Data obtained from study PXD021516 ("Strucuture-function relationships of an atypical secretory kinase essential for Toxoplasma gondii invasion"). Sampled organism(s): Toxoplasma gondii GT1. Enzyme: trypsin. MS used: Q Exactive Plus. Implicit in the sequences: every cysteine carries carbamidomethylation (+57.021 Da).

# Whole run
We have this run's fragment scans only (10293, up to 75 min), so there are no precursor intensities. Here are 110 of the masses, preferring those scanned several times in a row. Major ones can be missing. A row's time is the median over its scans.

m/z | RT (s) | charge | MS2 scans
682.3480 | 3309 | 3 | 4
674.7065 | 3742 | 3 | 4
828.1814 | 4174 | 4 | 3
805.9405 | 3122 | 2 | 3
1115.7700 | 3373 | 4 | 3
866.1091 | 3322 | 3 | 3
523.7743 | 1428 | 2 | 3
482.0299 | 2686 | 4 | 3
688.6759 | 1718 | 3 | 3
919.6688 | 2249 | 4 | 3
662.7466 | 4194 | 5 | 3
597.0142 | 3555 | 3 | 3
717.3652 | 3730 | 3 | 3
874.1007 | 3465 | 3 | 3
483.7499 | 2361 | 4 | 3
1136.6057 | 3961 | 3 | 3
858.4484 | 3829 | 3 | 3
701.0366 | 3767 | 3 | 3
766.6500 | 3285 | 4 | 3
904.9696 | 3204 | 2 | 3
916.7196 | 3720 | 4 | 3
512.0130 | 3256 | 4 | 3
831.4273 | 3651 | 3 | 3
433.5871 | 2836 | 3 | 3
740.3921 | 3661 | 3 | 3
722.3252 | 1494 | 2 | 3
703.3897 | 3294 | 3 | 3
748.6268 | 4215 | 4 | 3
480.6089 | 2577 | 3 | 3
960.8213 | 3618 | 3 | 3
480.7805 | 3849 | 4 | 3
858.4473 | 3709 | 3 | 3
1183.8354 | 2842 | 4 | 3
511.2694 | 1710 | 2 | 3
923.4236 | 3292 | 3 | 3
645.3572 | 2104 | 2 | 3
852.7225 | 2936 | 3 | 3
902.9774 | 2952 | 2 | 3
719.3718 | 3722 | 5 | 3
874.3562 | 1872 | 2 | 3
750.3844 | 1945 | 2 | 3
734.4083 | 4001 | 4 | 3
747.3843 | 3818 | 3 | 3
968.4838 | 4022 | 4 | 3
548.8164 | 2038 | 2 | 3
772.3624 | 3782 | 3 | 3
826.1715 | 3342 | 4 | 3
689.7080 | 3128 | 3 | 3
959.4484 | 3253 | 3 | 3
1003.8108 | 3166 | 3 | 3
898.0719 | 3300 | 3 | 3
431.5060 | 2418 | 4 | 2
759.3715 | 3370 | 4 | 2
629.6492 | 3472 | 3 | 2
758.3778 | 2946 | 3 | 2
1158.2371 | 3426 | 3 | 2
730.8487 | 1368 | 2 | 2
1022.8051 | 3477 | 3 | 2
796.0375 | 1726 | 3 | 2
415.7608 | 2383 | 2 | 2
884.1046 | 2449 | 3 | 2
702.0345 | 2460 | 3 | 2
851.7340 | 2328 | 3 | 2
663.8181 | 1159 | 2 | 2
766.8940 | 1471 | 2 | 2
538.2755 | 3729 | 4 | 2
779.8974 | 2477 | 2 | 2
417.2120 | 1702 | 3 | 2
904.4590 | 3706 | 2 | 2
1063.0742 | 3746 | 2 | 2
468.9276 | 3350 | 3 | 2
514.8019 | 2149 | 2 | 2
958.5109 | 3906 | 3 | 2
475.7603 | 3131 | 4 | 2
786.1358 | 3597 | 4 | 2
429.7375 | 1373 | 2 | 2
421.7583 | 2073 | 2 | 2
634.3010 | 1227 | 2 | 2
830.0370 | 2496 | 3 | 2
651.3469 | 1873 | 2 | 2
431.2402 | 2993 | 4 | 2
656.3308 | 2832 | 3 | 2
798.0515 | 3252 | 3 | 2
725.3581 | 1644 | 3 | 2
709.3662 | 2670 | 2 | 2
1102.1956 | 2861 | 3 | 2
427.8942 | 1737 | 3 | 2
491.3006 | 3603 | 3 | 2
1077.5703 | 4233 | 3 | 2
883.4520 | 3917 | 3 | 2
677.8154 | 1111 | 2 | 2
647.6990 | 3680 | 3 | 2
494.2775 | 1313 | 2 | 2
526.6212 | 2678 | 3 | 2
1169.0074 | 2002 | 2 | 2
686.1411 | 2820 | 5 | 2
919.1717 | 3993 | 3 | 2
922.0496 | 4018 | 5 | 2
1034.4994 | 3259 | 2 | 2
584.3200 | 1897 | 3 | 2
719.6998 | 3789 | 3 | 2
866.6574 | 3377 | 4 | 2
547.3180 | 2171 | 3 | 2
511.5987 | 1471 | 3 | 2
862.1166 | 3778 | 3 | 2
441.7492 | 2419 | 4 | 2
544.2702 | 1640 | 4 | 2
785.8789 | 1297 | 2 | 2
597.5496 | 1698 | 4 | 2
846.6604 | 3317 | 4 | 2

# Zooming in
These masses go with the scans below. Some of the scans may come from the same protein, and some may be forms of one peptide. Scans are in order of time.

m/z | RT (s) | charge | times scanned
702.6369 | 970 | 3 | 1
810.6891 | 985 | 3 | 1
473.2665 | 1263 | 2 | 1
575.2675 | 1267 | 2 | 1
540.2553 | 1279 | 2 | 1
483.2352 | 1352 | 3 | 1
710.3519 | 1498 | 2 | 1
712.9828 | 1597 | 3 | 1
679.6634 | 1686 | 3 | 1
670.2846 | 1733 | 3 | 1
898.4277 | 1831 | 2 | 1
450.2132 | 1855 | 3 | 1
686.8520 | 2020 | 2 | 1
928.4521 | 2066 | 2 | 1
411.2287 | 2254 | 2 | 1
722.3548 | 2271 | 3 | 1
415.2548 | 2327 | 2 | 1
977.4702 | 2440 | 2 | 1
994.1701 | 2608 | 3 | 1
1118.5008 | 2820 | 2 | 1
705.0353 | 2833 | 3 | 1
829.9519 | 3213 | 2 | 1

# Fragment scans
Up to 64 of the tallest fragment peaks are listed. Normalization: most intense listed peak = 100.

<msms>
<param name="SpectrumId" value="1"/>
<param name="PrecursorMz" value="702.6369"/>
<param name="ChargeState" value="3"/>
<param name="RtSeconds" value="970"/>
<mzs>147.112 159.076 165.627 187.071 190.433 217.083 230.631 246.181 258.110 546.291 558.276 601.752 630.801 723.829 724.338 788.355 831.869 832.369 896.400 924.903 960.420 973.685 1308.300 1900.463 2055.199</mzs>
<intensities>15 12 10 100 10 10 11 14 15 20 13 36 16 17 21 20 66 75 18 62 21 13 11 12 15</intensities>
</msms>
Possible peptides:
* GEAGESEADSNRGGGADGNEVK (prob. 0.90)
Protein: Uncharacterized protein (TGGT1_228770, S7WDD4)
Assigned peaks: 147.112 -> y1, 159.076 -> a2, 187.071 -> b2, 217.083 -> internal ES, 246.181 -> y2, 258.110 -> b3, 546.291 -> y5, 630.801 -> y13++, 723.829 -> y15++, 788.355 -> y16++, 831.869 -> y17++, 832.369 -> y17++ M+1, 896.400 -> y18++, 924.903 -> y19++, 960.420 -> y20++

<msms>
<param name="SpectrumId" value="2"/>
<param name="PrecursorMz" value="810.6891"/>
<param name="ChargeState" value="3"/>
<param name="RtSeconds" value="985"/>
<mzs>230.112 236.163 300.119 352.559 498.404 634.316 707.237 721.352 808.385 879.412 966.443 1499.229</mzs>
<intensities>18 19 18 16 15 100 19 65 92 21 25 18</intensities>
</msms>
Possible peptides:
* DTTQNESEKTSGDASASSPSSSTR (prob. 0.60)
Protein: DNA-directed RNA polymerase subunit beta (TGGT1_272740, S7WCA7), if the peptide is right
Assigned peaks: 230.112 -> internal TQ, 300.119 -> b3-H2O, 634.316 -> y6, 721.352 -> y7, 808.385 -> y8, 879.412 -> y9, 966.443 -> y10

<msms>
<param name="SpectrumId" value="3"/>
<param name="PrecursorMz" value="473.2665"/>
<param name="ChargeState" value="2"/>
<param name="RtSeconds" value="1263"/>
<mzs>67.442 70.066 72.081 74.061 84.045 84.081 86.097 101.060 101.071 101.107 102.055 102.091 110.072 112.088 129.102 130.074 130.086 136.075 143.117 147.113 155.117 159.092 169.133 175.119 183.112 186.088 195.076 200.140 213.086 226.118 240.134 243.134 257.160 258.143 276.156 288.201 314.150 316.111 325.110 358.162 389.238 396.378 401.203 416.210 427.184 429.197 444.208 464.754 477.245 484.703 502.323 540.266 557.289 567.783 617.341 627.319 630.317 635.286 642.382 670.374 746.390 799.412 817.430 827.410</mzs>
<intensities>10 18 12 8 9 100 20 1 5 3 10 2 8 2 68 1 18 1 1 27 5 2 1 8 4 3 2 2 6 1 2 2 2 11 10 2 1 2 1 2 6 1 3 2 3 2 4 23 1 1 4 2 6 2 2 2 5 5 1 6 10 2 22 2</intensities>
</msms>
Possible peptides:
* KAEDILEK (prob. 0.99)
Protein: Ribosomal protein RPL11 (TGGT1_309820, A0A125YTH4)
Assigned peaks: 84.045 -> immonium E-H2O, 84.081 -> immonium K-NH3, 86.097 -> immonium L/I, 101.107 -> a1, 102.055 -> immonium E, 129.102 -> y1-H2O, 130.086 -> y1-NH3, 147.113 -> y1, 183.112 -> b2-NH3, 200.140 -> b2, 258.143 -> y2-H2O, 276.156 -> y2, 316.111 -> internal AED, 358.162 -> internal EDI, 389.238 -> y3, 416.210 -> a4, 427.184 -> b4-NH3, 429.197 -> internal AEDI, 444.208 -> b4, 464.754 -> precursor-NH3++, 502.323 -> y4, 540.266 -> b5-NH3, 557.289 -> b5, 617.341 -> y5, 642.382 -> a6, 670.374 -> b6, 746.390 -> y6, 799.412 -> b7, 817.430 -> y7

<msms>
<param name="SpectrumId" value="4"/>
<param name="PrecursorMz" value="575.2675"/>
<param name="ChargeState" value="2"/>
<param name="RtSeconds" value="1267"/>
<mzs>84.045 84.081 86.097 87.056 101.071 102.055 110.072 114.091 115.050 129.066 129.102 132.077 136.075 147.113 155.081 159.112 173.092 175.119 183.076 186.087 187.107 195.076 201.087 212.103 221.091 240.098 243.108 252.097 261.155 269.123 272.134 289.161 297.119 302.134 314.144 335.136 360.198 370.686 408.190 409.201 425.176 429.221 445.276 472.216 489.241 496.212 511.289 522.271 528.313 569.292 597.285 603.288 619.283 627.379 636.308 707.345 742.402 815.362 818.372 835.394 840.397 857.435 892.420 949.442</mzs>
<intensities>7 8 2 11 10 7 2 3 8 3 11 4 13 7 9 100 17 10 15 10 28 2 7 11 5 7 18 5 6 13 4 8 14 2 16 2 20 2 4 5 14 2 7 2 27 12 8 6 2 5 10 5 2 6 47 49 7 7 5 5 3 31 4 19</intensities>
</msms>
Possible peptides:
* EAGGQAFEANR (prob. 0.99)
Protein: Tetratricopeptide repeat-containing protein (TGGT1_216050, A0A125YPN8)
Assigned peaks: 84.045 -> immonium E-H2O, 87.056 -> immonium N, 101.071 -> immonium Q, 102.055 -> a1, 115.050 -> internal GG, 129.066 -> internal AG, 173.092 -> a2, 175.119 -> y1, 183.076 -> b2-H2O, 186.087 -> internal GQ, 201.087 -> b2, 240.098 -> b3-H2O, 243.108 -> internal GGQ, 272.134 -> y2-NH3, 289.161 -> y2, 297.119 -> b4-H2O, 314.144 -> internal AGGQ, 360.198 -> y3, 409.201 -> y7-H2O++, 425.176 -> b5-H2O, 472.216 -> y4-NH3, 489.241 -> y4, 496.212 -> b6-H2O, 619.283 -> y5-NH3, 636.308 -> y5, 707.345 -> y6, 818.372 -> y7-NH3, 835.394 -> y7, 892.420 -> y8, 949.442 -> y9

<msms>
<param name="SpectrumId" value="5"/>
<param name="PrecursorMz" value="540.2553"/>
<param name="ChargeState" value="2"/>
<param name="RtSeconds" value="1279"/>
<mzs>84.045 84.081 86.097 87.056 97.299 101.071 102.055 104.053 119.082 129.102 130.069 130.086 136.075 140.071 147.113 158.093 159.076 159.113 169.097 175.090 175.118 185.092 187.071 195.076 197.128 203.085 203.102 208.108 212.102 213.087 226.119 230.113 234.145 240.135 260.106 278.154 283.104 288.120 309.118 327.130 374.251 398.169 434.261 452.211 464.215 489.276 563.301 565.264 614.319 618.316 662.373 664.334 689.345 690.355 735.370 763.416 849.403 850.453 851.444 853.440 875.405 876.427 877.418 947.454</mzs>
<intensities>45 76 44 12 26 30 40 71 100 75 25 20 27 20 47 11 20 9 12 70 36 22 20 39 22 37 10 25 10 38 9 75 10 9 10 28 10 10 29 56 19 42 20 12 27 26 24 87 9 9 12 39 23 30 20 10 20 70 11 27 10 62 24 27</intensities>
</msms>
Possible peptides:
* ETNAVTGEMK (prob. 0.99)
Protein: Uncharacterized protein (TGGT1_228770, S7WDD4)
Assigned peaks: 84.045 -> immonium E-H2O, 84.081 -> immonium K-NH3, 87.056 -> immonium N, 102.055 -> a1, 104.053 -> immonium M, 129.102 -> y1-H2O, 130.086 -> y1-NH3, 147.113 -> y1, 203.102 -> a2, 213.087 -> b2-H2O, 278.154 -> y2, 288.120 -> internal TGE, 327.130 -> b3-H2O, 398.169 -> b4-H2O, 464.215 -> y4, 565.264 -> y5, 664.334 -> y6, 735.370 -> y7, 849.403 -> y8

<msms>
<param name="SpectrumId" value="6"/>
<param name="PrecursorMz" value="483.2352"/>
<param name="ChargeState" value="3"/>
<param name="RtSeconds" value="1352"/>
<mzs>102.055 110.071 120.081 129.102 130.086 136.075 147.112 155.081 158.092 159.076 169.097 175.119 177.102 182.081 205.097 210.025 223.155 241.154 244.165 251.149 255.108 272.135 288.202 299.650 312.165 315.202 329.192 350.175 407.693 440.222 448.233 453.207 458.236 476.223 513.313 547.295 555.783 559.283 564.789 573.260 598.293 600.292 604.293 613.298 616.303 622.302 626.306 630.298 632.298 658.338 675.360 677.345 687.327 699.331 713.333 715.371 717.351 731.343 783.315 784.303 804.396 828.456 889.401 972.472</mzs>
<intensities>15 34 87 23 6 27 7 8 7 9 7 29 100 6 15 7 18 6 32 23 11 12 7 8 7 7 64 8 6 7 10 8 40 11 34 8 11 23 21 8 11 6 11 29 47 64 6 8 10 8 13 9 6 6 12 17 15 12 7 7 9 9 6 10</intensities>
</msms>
Possible peptides:
* GFDRPGTTGTEGPR (prob. 0.99)
Protein: Uncharacterized protein (TGGT1_240060, S7W054)
Assigned peaks: 102.055 -> immonium E, 120.081 -> immonium F, 155.081 -> internal PG, 158.092 -> y1-NH3, 159.076 -> internal GT, 175.119 -> y1, 177.102 -> a2, 205.097 -> b2, 272.135 -> internal DR, 299.650 -> y6-H2O++, 312.165 -> y3-NH3, 329.192 -> y3, 350.175 -> y7-H2O++, 407.693 -> b8-H2O++, 440.222 -> y4-H2O, 458.236 -> y4, 476.223 -> b4, 555.783 -> y11-H2O++, 559.283 -> y5, 564.789 -> y11++, 598.293 -> y6-H2O, 613.298 -> y12-H2O++, 616.303 -> y6, 622.302 -> y12++, 630.298 -> b6, 687.327 -> y13-NH3++, 699.331 -> y7-H2O, 713.333 -> b7-H2O, 717.351 -> y7, 731.343 -> b7, 972.472 -> y10

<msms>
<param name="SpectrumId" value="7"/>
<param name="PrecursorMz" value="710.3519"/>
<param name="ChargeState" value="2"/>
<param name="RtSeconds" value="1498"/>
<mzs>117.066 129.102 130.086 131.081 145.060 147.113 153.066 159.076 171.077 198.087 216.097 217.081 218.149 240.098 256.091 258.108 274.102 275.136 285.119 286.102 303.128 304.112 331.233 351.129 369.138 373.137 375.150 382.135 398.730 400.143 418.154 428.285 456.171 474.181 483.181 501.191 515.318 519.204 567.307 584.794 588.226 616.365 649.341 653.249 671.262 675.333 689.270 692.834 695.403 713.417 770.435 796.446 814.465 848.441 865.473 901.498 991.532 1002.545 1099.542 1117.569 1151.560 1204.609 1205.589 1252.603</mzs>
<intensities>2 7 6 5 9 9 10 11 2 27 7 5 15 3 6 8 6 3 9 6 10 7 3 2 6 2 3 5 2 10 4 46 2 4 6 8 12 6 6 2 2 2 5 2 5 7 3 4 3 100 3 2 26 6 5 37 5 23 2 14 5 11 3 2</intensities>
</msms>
Possible peptides:
* GSASDTSTPTSPLAK (prob. 0.99)
Protein: Uncharacterized protein (TGGT1_228770, S7WDD4)
Assigned peaks: 117.066 -> a2, 129.102 -> y1-H2O, 130.086 -> y1-NH3, 131.081 -> internal SA-CO, 145.060 -> b2, 147.113 -> y1, 159.076 -> internal SA, 198.087 -> b3-H2O, 216.097 -> b3, 217.081 -> internal DT, 218.149 -> y2, 256.091 -> internal ASD-H2O, 274.102 -> internal ASD, 275.136 -> a4, 285.119 -> b4-H2O, 286.102 -> internal SDT-H2O, 303.128 -> b4, 304.112 -> internal SDT, 331.233 -> y3, 375.150 -> internal ASDT, 398.730 -> y8-H2O++, 400.143 -> b5-H2O, 418.154 -> b5, 428.285 -> y4, 501.191 -> b6-H2O, 515.318 -> y5, 519.204 -> b6, 588.226 -> b7-H2O, 616.365 -> y6, 689.270 -> b8-H2O, 695.403 -> y7-H2O, 713.417 -> y7, 814.465 -> y8, 901.498 -> y9, 1002.545 -> y10, 1117.569 -> y11, 1204.609 -> y12

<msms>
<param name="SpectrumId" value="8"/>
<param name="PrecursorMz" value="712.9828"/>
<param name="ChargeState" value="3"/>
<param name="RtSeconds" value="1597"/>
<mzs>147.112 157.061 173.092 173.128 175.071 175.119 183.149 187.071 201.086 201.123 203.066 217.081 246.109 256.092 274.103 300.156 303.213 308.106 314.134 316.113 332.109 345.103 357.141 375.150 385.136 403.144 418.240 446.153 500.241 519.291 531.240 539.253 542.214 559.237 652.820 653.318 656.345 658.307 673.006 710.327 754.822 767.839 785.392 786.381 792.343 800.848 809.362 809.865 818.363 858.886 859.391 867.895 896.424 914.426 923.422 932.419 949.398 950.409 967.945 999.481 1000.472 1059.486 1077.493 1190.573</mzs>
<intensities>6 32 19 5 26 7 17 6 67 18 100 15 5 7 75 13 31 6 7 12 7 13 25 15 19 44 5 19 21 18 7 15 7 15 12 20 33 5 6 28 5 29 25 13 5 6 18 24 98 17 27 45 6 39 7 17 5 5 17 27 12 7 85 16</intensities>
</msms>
Possible peptides:
* SDAEVTDDNIYEEHTDRK (prob. 0.99)
Protein: Dense granule protein 7 (GRA7, O00933)
Assigned peaks: 147.112 -> y1, 173.092 -> internal AE-CO, 173.128 -> internal VT-CO, 175.071 -> a2, 187.071 -> internal DA, 201.086 -> internal AE, 201.123 -> internal VT, 203.066 -> b2, 217.081 -> internal TD, 246.109 -> a3, 256.092 -> b3-H2O, 274.103 -> b3, 300.156 -> internal AEV, 303.213 -> y2, 316.113 -> internal DAE, 332.109 -> internal TDD, 345.103 -> internal DDN, 375.150 -> a4, 385.136 -> b4-H2O, 403.144 -> b4, 418.240 -> y3, 446.153 -> internal TDDN, 519.291 -> y4, 539.253 -> y8++, 652.820 -> y10++, 656.345 -> y5, 710.327 -> y11++, 767.839 -> y12++, 785.392 -> y6, 809.362 -> y13-H2O++, 809.865 -> y13-H2O++ M+1, 818.363 -> y13++, 858.886 -> y14-H2O++, 859.391 -> y14-NH3++, 867.895 -> y14++, 896.424 -> y7-H2O, 914.426 -> y7, 923.422 -> y15-H2O++, 932.419 -> y15++, 967.945 -> y16++, 1059.486 -> y8-H2O, 1077.493 -> y8, 1190.573 -> y9

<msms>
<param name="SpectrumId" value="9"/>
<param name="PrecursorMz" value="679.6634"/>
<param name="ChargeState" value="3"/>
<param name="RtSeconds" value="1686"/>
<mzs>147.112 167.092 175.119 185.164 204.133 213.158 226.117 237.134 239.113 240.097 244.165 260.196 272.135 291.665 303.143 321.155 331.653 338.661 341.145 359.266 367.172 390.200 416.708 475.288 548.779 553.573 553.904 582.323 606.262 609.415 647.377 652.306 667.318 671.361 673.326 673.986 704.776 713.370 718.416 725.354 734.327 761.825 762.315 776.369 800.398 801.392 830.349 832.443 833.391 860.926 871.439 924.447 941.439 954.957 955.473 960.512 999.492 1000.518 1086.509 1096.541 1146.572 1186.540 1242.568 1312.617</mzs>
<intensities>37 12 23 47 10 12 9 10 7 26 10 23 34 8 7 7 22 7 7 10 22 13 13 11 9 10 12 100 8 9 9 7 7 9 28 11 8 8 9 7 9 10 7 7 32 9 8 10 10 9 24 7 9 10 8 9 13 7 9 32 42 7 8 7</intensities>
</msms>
Possible peptides:
* GASTASLHSEPGAASMPGPSPK (prob. 0.99)
Protein: Uncharacterized protein (TGGT1_240060, S7W054)
Assigned peaks: 147.112 -> y1, 226.117 -> internal PGA, 244.165 -> y2, 291.665 -> y6++, 548.779 -> y12++, 582.323 -> y6, 673.986 -> precursor-NH3+++, 713.370 -> y7, 725.354 -> b8, 800.398 -> y8, 860.926 -> y18++, 871.439 -> y9, 924.447 -> y10-H2O, 941.439 -> b10, 954.957 -> y20++, 999.492 -> y11, 1096.541 -> y12, 1312.617 -> y14

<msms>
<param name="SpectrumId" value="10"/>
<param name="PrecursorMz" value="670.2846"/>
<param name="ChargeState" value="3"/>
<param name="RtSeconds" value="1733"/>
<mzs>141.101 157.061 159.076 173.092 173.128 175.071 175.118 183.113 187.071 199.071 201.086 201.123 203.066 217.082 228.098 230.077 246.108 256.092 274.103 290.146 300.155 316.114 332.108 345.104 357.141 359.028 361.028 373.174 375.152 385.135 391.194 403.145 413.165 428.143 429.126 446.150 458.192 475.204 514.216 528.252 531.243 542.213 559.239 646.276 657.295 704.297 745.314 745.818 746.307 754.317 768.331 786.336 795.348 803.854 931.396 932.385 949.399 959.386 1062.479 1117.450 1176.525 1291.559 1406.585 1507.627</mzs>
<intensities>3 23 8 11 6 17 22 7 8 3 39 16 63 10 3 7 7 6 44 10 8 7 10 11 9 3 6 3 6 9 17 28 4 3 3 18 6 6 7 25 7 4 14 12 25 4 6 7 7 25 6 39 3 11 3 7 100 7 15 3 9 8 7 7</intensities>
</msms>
Compared with scan 8, this peptide measures about 128.09 Da lighter. Recurring here: scan 8's b2, b3 and b4. Shifted by that mass: that scan's y2 to 175.118 (y1 here), y3 to 290.146 (y2 here), y4 to 391.194 (y3 here), y5 to 528.252 (y4 here), y6 to 657.295 (y5 here).
Possible peptides:
* SDAEVTDDNIYEEHTDR (prob. 0.99)
Protein: Dense granule protein 7 (GRA7, O00933)
Assigned peaks: 159.076 -> internal DA-CO, 173.092 -> internal AE-CO, 173.128 -> internal VT-CO, 175.071 -> a2, 175.118 -> y1, 183.113 -> internal VT-H2O, 187.071 -> internal DA, 199.071 -> internal TD-H2O, 201.086 -> internal AE, 201.123 -> internal VT, 203.066 -> b2, 217.082 -> internal TD, 230.077 -> internal DN, 246.108 -> a3, 256.092 -> b3-H2O, 274.103 -> b3, 290.146 -> y2, 300.155 -> internal AEV, 316.114 -> internal DAE, 332.108 -> internal TDD, 345.104 -> internal DDN, 375.152 -> a4, 385.135 -> b4-H2O, 391.194 -> y3, 403.145 -> b4, 446.150 -> internal TDDN, 475.204 -> y7++, 528.252 -> y4, 646.276 -> y10++, 657.295 -> y5, 745.314 -> y12-H2O++, 745.818 -> y12-H2O++ M+1, 754.317 -> y12++, 768.331 -> y6-H2O, 786.336 -> y6, 803.854 -> y13++, 931.396 -> y7-H2O, 949.399 -> y7, 1062.479 -> y8, 1176.525 -> y9, 1291.559 -> y10, 1406.585 -> y11, 1507.627 -> y12

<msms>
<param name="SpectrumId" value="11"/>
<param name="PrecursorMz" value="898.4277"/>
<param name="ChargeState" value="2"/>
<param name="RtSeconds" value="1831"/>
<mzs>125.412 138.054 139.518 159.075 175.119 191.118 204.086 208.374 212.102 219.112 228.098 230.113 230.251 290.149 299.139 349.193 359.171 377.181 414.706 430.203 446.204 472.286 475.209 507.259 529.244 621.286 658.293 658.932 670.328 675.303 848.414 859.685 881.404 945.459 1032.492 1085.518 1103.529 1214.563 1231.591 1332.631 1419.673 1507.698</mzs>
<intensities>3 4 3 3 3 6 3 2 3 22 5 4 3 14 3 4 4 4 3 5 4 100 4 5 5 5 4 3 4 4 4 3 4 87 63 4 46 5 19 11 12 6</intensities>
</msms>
Possible peptides:
* FAASSTQASPSSSDPLSR (prob. 0.99)
Protein: Glycine cleavage T-protein (Aminomethyl transferase) domain-containing protein (TGGT1_237470, S7UR63)
Assigned peaks: 159.075 -> internal AS, 175.119 -> y1, 191.118 -> a2, 212.102 -> internal TQ-H2O, 219.112 -> b2, 230.113 -> internal TQ, 290.149 -> b3, 359.171 -> b4-H2O, 377.181 -> b4, 446.204 -> b5-H2O, 472.286 -> y4, 675.303 -> b7-H2O, 848.414 -> y8, 945.459 -> y9, 1032.492 -> y10, 1085.518 -> y11-H2O, 1103.529 -> y11, 1214.563 -> y12-NH3, 1231.591 -> y12, 1332.631 -> y13, 1419.673 -> y14

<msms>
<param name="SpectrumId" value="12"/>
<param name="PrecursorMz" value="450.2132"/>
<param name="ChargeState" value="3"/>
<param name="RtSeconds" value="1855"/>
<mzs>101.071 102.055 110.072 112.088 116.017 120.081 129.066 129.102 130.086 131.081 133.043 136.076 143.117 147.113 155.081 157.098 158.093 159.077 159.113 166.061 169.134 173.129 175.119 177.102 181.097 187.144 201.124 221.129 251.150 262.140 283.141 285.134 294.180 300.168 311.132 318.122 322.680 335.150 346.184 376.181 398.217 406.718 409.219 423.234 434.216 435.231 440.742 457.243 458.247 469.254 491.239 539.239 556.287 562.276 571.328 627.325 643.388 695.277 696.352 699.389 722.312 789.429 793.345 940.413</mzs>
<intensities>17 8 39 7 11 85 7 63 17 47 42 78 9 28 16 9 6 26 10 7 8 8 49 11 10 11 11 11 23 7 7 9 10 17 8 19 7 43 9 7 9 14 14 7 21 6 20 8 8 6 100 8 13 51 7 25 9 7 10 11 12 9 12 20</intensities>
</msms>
Possible peptides:
* SALHFACAGVCR (prob. 0.99)
Protein: Tetratricopeptide repeat-containing protein (TGGT1_216050, A0A125YPN8)
Assigned peaks: 101.071 -> internal AG-CO, 110.072 -> immonium H, 112.088 -> immonium R-NH3, 120.081 -> immonium F, 129.066 -> internal AG, 129.102 -> internal GV-CO, 131.081 -> a2, 133.043 -> immonium C(cam), 157.098 -> internal GV, 158.093 -> y1-NH3, 159.077 -> b2, 175.119 -> y1, 251.150 -> internal LH, 285.134 -> internal HF, 318.122 -> y2-NH3, 335.150 -> y2, 398.217 -> internal LHF, 409.219 -> b4, 434.216 -> y3, 469.254 -> internal ALHF, 491.239 -> y4, 539.239 -> y9++, 556.287 -> b5, 562.276 -> y5, 627.325 -> b6, 722.312 -> y6, 793.345 -> y7, 940.413 -> y8

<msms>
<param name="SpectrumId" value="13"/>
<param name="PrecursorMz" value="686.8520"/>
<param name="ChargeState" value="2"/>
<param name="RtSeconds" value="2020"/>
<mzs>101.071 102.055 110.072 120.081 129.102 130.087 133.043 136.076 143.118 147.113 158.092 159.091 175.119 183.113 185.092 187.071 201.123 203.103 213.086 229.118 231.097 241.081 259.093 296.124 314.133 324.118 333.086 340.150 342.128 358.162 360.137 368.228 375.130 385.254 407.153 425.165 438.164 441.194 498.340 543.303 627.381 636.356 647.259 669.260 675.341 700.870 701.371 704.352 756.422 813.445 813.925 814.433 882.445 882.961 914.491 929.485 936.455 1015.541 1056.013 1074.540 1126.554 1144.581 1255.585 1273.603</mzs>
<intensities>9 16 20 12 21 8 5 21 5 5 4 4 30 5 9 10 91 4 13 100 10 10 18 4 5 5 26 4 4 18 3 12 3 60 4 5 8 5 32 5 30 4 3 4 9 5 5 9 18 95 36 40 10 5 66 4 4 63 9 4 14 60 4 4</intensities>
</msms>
Possible peptides:
* VEETTGEELPLR (prob. 0.99)
Protein: Uncharacterized protein (TGGT1_228770, S7WDD4)
Assigned peaks: 102.055 -> immonium E, 158.092 -> y1-NH3, 175.119 -> y1, 185.092 -> internal TT-H2O, 187.071 -> internal GE, 201.123 -> a2, 203.103 -> internal TT, 213.086 -> internal ET-H2O, 229.118 -> b2, 231.097 -> internal ET, 241.081 -> internal EE-H2O, 259.093 -> internal EE, 340.150 -> b3-H2O, 342.128 -> internal EET-H2O, 358.162 -> b3, 360.137 -> internal EET, 368.228 -> y3-NH3, 385.254 -> y3, 441.194 -> b4-H2O, 498.340 -> y4, 627.381 -> y5, 756.422 -> y6, 813.445 -> y7, 914.491 -> y8, 1015.541 -> y9, 1144.581 -> y10

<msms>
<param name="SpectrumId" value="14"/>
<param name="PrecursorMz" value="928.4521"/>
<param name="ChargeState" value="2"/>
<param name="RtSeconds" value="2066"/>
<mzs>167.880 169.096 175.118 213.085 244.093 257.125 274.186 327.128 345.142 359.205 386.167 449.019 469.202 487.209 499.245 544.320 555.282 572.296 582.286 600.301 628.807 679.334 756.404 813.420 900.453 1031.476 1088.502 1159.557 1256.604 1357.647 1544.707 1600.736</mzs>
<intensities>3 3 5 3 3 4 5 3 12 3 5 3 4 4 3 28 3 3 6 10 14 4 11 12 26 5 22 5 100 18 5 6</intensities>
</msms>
Possible peptides:
* AAIGGETPAGMSGPDGNVVR (prob. 0.99)
Protein: Uncharacterized protein (TGGT1_240060, S7W054)
Assigned peaks: 169.096 -> internal PA, 175.118 -> y1, 213.085 -> internal PD, 244.093 -> internal GGE, 274.186 -> y2, 327.128 -> internal GPDG, 345.142 -> internal GGET, 386.167 -> internal DGNV, 499.245 -> b6, 544.320 -> y5, 582.286 -> b7-H2O, 600.301 -> b7, 628.807 -> y13++, 679.334 -> y14++, 756.404 -> y7, 813.420 -> y8, 900.453 -> y9, 1031.476 -> y10, 1088.502 -> y11, 1159.557 -> y12, 1256.604 -> y13, 1357.647 -> y14, 1600.736 -> y17

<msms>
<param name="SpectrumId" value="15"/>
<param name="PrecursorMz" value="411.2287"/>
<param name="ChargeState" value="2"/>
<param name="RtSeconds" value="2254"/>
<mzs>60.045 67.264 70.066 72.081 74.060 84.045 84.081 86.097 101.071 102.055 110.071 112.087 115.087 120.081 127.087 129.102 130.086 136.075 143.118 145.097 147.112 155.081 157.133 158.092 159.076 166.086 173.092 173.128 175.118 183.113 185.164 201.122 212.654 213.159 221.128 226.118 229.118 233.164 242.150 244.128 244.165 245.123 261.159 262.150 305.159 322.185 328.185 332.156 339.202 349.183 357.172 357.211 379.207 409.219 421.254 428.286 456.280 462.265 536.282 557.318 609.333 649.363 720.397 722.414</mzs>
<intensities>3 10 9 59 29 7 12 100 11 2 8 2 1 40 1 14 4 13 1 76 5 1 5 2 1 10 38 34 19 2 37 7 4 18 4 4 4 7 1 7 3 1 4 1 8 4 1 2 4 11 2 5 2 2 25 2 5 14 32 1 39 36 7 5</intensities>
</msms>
Possible peptides:
* TALDVFR (prob. 0.99)
Protein: Uncharacterized protein (TGGT1_240060, S7W054)
Assigned peaks: 72.081 -> immonium V, 74.060 -> a1, 86.097 -> immonium L/I, 112.087 -> immonium R-NH3, 120.081 -> immonium F, 145.097 -> a2, 155.081 -> b2-H2O, 158.092 -> y1-NH3, 173.092 -> b2, 175.118 -> y1, 201.122 -> internal LD-CO, 229.118 -> internal LD, 305.159 -> y2-NH3, 322.185 -> y2, 328.185 -> internal LDV, 421.254 -> y3, 536.282 -> y4, 649.363 -> y5, 720.397 -> y6

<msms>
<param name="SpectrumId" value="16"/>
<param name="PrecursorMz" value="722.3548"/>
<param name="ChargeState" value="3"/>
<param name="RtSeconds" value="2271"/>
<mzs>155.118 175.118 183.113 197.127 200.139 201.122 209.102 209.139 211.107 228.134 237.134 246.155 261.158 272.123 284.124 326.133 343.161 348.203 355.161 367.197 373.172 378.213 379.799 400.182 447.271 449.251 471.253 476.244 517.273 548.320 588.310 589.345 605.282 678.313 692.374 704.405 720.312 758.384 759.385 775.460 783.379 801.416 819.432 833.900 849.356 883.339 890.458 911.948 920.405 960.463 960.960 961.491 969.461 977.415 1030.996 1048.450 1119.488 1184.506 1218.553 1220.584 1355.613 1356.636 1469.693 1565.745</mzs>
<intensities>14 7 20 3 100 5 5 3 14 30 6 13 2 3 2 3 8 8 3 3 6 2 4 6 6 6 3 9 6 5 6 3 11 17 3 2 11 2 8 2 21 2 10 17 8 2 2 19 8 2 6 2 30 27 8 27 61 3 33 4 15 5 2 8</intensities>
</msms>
Possible peptides:
* NLDGVTPLHVAAGAEDETEAR (prob. 0.99)
Protein: Tetratricopeptide repeat-containing protein (TGGT1_216050, A0A125YPN8)
Assigned peaks: 175.118 -> y1, 183.113 -> internal VT-H2O, 200.139 -> a2, 201.122 -> internal VT, 209.139 -> internal HV-CO, 211.107 -> b2-NH3, 228.134 -> b2, 237.134 -> internal HV, 246.155 -> y2, 272.123 -> internal DGV, 326.133 -> b3-NH3, 343.161 -> b3, 348.203 -> internal PLH, 373.172 -> internal DGVT, 400.182 -> b4, 447.271 -> internal PLHV, 449.251 -> internal TPLH, 476.244 -> y4, 589.345 -> internal PLHVAA, 605.282 -> y5, 678.313 -> y13++, 720.312 -> y6, 783.379 -> y15++, 833.900 -> y16++, 849.356 -> y7, 911.948 -> y18++, 969.461 -> y19++, 977.415 -> y9, 1048.450 -> y10, 1119.488 -> y11, 1218.553 -> y12, 1355.613 -> y13, 1565.745 -> y15

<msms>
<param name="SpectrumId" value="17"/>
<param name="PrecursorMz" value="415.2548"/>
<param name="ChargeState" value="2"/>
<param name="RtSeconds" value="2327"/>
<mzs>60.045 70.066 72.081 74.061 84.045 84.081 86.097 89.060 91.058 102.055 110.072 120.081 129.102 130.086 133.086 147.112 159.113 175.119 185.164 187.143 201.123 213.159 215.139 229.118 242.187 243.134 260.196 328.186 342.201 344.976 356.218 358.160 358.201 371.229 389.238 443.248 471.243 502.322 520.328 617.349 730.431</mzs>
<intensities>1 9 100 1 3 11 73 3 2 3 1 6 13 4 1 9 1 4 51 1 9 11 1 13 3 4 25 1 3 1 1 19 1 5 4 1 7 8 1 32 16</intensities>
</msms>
Possible peptides:
* VIEVELK (prob. 0.95)
Protein: GTPase (TGGT1_316120, S7VUX4)
Assigned peaks: 72.081 -> immonium V, 84.045 -> immonium E-H2O, 84.081 -> immonium K-NH3, 86.097 -> immonium L/I, 102.055 -> immonium E, 129.102 -> y1-H2O, 130.086 -> y1-NH3, 147.112 -> y1, 185.164 -> a2, 201.123 -> internal EV-CO, 213.159 -> b2, 215.139 -> internal IE-CO, 229.118 -> internal EV, 242.187 -> y2-H2O, 243.134 -> internal IE, 260.196 -> y2, 342.201 -> b3, 358.160 -> internal EVE, 371.229 -> y3-H2O, 389.238 -> y3, 471.243 -> internal IEVE, 617.349 -> y5, 730.431 -> y6

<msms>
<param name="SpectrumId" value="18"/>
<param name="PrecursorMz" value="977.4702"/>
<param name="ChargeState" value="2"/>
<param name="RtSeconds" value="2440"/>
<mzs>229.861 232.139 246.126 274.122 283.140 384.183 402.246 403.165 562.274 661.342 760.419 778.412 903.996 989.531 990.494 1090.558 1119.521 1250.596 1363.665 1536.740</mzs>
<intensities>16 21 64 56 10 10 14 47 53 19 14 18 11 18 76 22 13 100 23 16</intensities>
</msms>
Possible peptides:
* IGMGSGSICTTQVVCAVGR with an M+1 precursor (prob. 0.90)
Assigned peaks: 232.139 -> y2, 246.126 -> internal IC-CO, 274.122 -> internal IC, 402.246 -> y4, 562.274 -> y5, 661.342 -> y6, 760.419 -> y7, 989.531 -> y9, 1090.558 -> y10, 1250.596 -> y11, 1363.665 -> y12

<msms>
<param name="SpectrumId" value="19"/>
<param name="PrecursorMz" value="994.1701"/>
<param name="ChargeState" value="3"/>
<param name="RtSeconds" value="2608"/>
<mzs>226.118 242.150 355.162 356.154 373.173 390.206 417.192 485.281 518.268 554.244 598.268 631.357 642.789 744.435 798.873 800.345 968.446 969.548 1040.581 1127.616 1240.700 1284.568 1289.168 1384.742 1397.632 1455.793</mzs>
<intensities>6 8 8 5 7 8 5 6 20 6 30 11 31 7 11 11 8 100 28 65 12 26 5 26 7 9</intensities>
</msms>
Possible peptides:
* SPSTPGGSEPASSAALQAGSLSAPQLIQSQR (prob. 0.99)
Protein: Uncharacterized protein (TGGT1_240060, S7W054)
Assigned peaks: 226.118 -> internal PQ, 242.150 -> internal LQ, 355.162 -> b4-H2O, 373.173 -> b4, 390.206 -> y3, 485.281 -> y8++, 518.268 -> y4, 631.357 -> y5, 744.435 -> y6, 800.345 -> b9, 968.446 -> b11, 969.548 -> y8, 1040.581 -> y9, 1127.616 -> y10, 1240.700 -> y11, 1284.568 -> b15, 1384.742 -> y13, 1397.632 -> b16, 1455.793 -> y14

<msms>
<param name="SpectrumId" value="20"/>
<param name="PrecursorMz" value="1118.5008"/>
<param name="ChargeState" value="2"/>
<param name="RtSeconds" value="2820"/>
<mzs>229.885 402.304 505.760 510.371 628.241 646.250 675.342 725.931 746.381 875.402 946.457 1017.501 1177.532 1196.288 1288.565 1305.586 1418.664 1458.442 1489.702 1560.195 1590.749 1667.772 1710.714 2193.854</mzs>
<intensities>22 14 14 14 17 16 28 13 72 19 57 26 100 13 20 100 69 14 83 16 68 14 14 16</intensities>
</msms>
Possible peptides:
* TDGEGWTALQCAAEAGSEAGVR (prob. 0.90)
Protein: Tetratricopeptide repeat-containing protein (TGGT1_216050, A0A125YPN8)
Assigned peaks: 628.241 -> b6-H2O, 646.250 -> b6, 675.342 -> y7, 746.381 -> y8, 946.457 -> y10, 1017.501 -> y11, 1177.532 -> y12, 1288.565 -> y13-NH3, 1305.586 -> y13, 1418.664 -> y14, 1489.702 -> y15, 1590.749 -> y16

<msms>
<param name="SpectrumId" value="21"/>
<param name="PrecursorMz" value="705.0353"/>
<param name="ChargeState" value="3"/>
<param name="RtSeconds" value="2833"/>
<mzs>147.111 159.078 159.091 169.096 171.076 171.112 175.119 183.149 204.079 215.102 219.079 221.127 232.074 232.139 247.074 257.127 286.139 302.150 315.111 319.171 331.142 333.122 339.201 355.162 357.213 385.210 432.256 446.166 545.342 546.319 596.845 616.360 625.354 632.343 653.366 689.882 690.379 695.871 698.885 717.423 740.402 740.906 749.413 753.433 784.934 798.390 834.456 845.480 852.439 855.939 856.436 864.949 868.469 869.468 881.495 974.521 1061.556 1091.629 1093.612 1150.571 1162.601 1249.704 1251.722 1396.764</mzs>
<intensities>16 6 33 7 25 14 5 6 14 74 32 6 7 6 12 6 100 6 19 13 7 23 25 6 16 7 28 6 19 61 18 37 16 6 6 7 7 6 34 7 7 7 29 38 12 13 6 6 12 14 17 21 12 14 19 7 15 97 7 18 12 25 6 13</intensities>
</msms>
Possible peptides:
* VDAVCATFGTPLQHAILSGR (prob. 0.99)
Protein: Tetratricopeptide repeat-containing protein (TGGT1_216050, A0A125YPN8)
Assigned peaks: 159.078 -> internal GT, 171.112 -> internal AV, 175.119 -> y1, 204.079 -> internal CA-CO, 215.102 -> b2, 232.074 -> internal CA, 232.139 -> y2, 286.139 -> b3, 302.150 -> y3-NH3, 315.111 -> internal CAT-H2O, 319.171 -> y3, 331.142 -> internal AVC, 333.122 -> internal CAT, 339.201 -> internal PLQ, 357.213 -> a4, 385.210 -> b4, 432.256 -> y4, 545.342 -> y5, 546.319 -> y10++, 596.845 -> y11++, 625.354 -> y12++, 689.882 -> y13-H2O++, 690.379 -> y13-NH3++, 698.885 -> y13++, 740.402 -> y14-H2O++, 740.906 -> y14-NH3++, 749.413 -> y14++, 753.433 -> y7, 784.934 -> y15++, 855.939 -> y16-H2O++, 856.436 -> y16-NH3++, 864.949 -> y16++, 881.495 -> y8, 1091.629 -> y10, 1249.704 -> y12, 1396.764 -> y13

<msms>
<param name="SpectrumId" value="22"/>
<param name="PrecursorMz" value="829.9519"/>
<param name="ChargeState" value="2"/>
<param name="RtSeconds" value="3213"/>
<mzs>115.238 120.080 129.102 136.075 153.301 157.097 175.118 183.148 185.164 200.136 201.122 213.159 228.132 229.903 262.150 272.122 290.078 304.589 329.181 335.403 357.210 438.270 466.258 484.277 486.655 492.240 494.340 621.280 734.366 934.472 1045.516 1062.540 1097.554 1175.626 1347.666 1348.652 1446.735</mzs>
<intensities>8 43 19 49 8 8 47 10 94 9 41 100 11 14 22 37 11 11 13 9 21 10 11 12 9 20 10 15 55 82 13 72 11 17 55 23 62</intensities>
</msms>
Possible peptides:
* LVVGDIQSLLETESR (prob. 0.99)
Protein: Glycine cleavage T-protein (Aminomethyl transferase) domain-containing protein (TGGT1_237470, S7UR63)
Assigned peaks: 129.102 -> internal VG-CO, 157.097 -> internal VG, 175.118 -> y1, 185.164 -> a2, 201.122 -> internal SL, 213.159 -> b2, 262.150 -> y2, 272.122 -> internal VGD, 329.181 -> internal IQS, 466.258 -> b5-H2O, 484.277 -> b5, 492.240 -> y4, 621.280 -> y5, 734.366 -> y6, 934.472 -> y8, 1045.516 -> y9-NH3, 1062.540 -> y9, 1175.626 -> y10, 1347.666 -> y12, 1446.735 -> y13

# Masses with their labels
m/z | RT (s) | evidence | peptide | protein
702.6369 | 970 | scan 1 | GEAGESEADSNRGGGADGNEVK | Uncharacterized protein (S7WDD4)
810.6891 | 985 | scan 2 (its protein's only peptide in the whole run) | DTTQNESEKTSGDASASSPSSSTR (uncertain) | DNA-directed RNA polymerase subunit beta (S7WCA7), if the peptide is right (rests on one peptide)
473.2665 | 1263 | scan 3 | KAEDILEK | Ribosomal protein RPL11 (A0A125YTH4)
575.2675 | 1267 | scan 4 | EAGGQAFEANR | Tetratricopeptide repeat-containing protein (A0A125YPN8)
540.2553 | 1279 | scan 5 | ETNAVTGEMK | Uncharacterized protein (S7WDD4)
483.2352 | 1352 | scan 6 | GFDRPGTTGTEGPR | Uncharacterized protein (S7W054)
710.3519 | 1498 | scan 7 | GSASDTSTPTSPLAK | Uncharacterized protein (S7WDD4)
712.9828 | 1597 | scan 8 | SDAEVTDDNIYEEHTDRK | GRA7
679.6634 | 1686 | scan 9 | GASTASLHSEPGAASMPGPSPK | Uncharacterized protein (S7W054)
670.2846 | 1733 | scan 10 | SDAEVTDDNIYEEHTDR | GRA7
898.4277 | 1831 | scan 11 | FAASSTQASPSSSDPLSR | Glycine cleavage T-protein (Aminomethyl transferase) domain-containing protein (S7UR63)
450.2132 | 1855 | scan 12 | SALHFACAGVCR | Tetratricopeptide repeat-containing protein (A0A125YPN8)
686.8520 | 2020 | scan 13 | VEETTGEELPLR | Uncharacterized protein (S7WDD4)
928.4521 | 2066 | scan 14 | AAIGGETPAGMSGPDGNVVR | Uncharacterized protein (S7W054)
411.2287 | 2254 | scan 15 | TALDVFR | Uncharacterized protein (S7W054)
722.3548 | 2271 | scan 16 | NLDGVTPLHVAAGAEDETEAR | Tetratricopeptide repeat-containing protein (A0A125YPN8)
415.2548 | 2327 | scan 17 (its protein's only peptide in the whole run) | VIEVELK | GTPase (S7VUX4) (rests on one peptide)
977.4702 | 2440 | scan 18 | IGMGSGSICTTQVVCAVGR with an M+1 precursor | -
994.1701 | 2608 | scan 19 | SPSTPGGSEPASSAALQAGSLSAPQLIQSQR | Uncharacterized protein (S7W054)
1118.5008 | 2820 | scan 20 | TDGEGWTALQCAAEAGSEAGVR | Tetratricopeptide repeat-containing protein (A0A125YPN8)
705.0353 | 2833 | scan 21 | VDAVCATFGTPLQHAILSGR | Tetratricopeptide repeat-containing protein (A0A125YPN8)
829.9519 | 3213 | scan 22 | LVVGDIQSLLETESR | Glycine cleavage T-protein (Aminomethyl transferase) domain-containing protein (S7UR63)

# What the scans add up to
- Scans 1, 5, 7 and 13: 4 peptides of Uncharacterized protein (TGGT1_228770, S7WDD4). These scans cover residues 211-225, 312-323, 341-362 and 464-473 of its 542 residues.
- Scans 4, 12, 16, 20 and 21: 5 peptides of Tetratricopeptide repeat-containing protein (TGGT1_216050, A0A125YPN8). These scans cover residues 19-29, 118-129, 192-212, 225-244 and 300-321 of its 560 residues.
- Scans 6, 9, 14, 15 and 19: 5 peptides of Uncharacterized protein (TGGT1_240060, S7W054). These scans cover residues 179-209, 319-332, 335-341, 510-531 and 629-648 of its 844 residues.
- Scans 8 and 10: 2 peptides of Dense granule protein 7 (GRA7, O00933). These scans cover residues 107-124 of its 236 residues.
- Scans 11 and 22: 2 peptides of Glycine cleavage T-protein (Aminomethyl transferase) domain-containing protein (TGGT1_237470, S7UR63). These scans cover residues 419-436 and 523-537 of its 867 residues.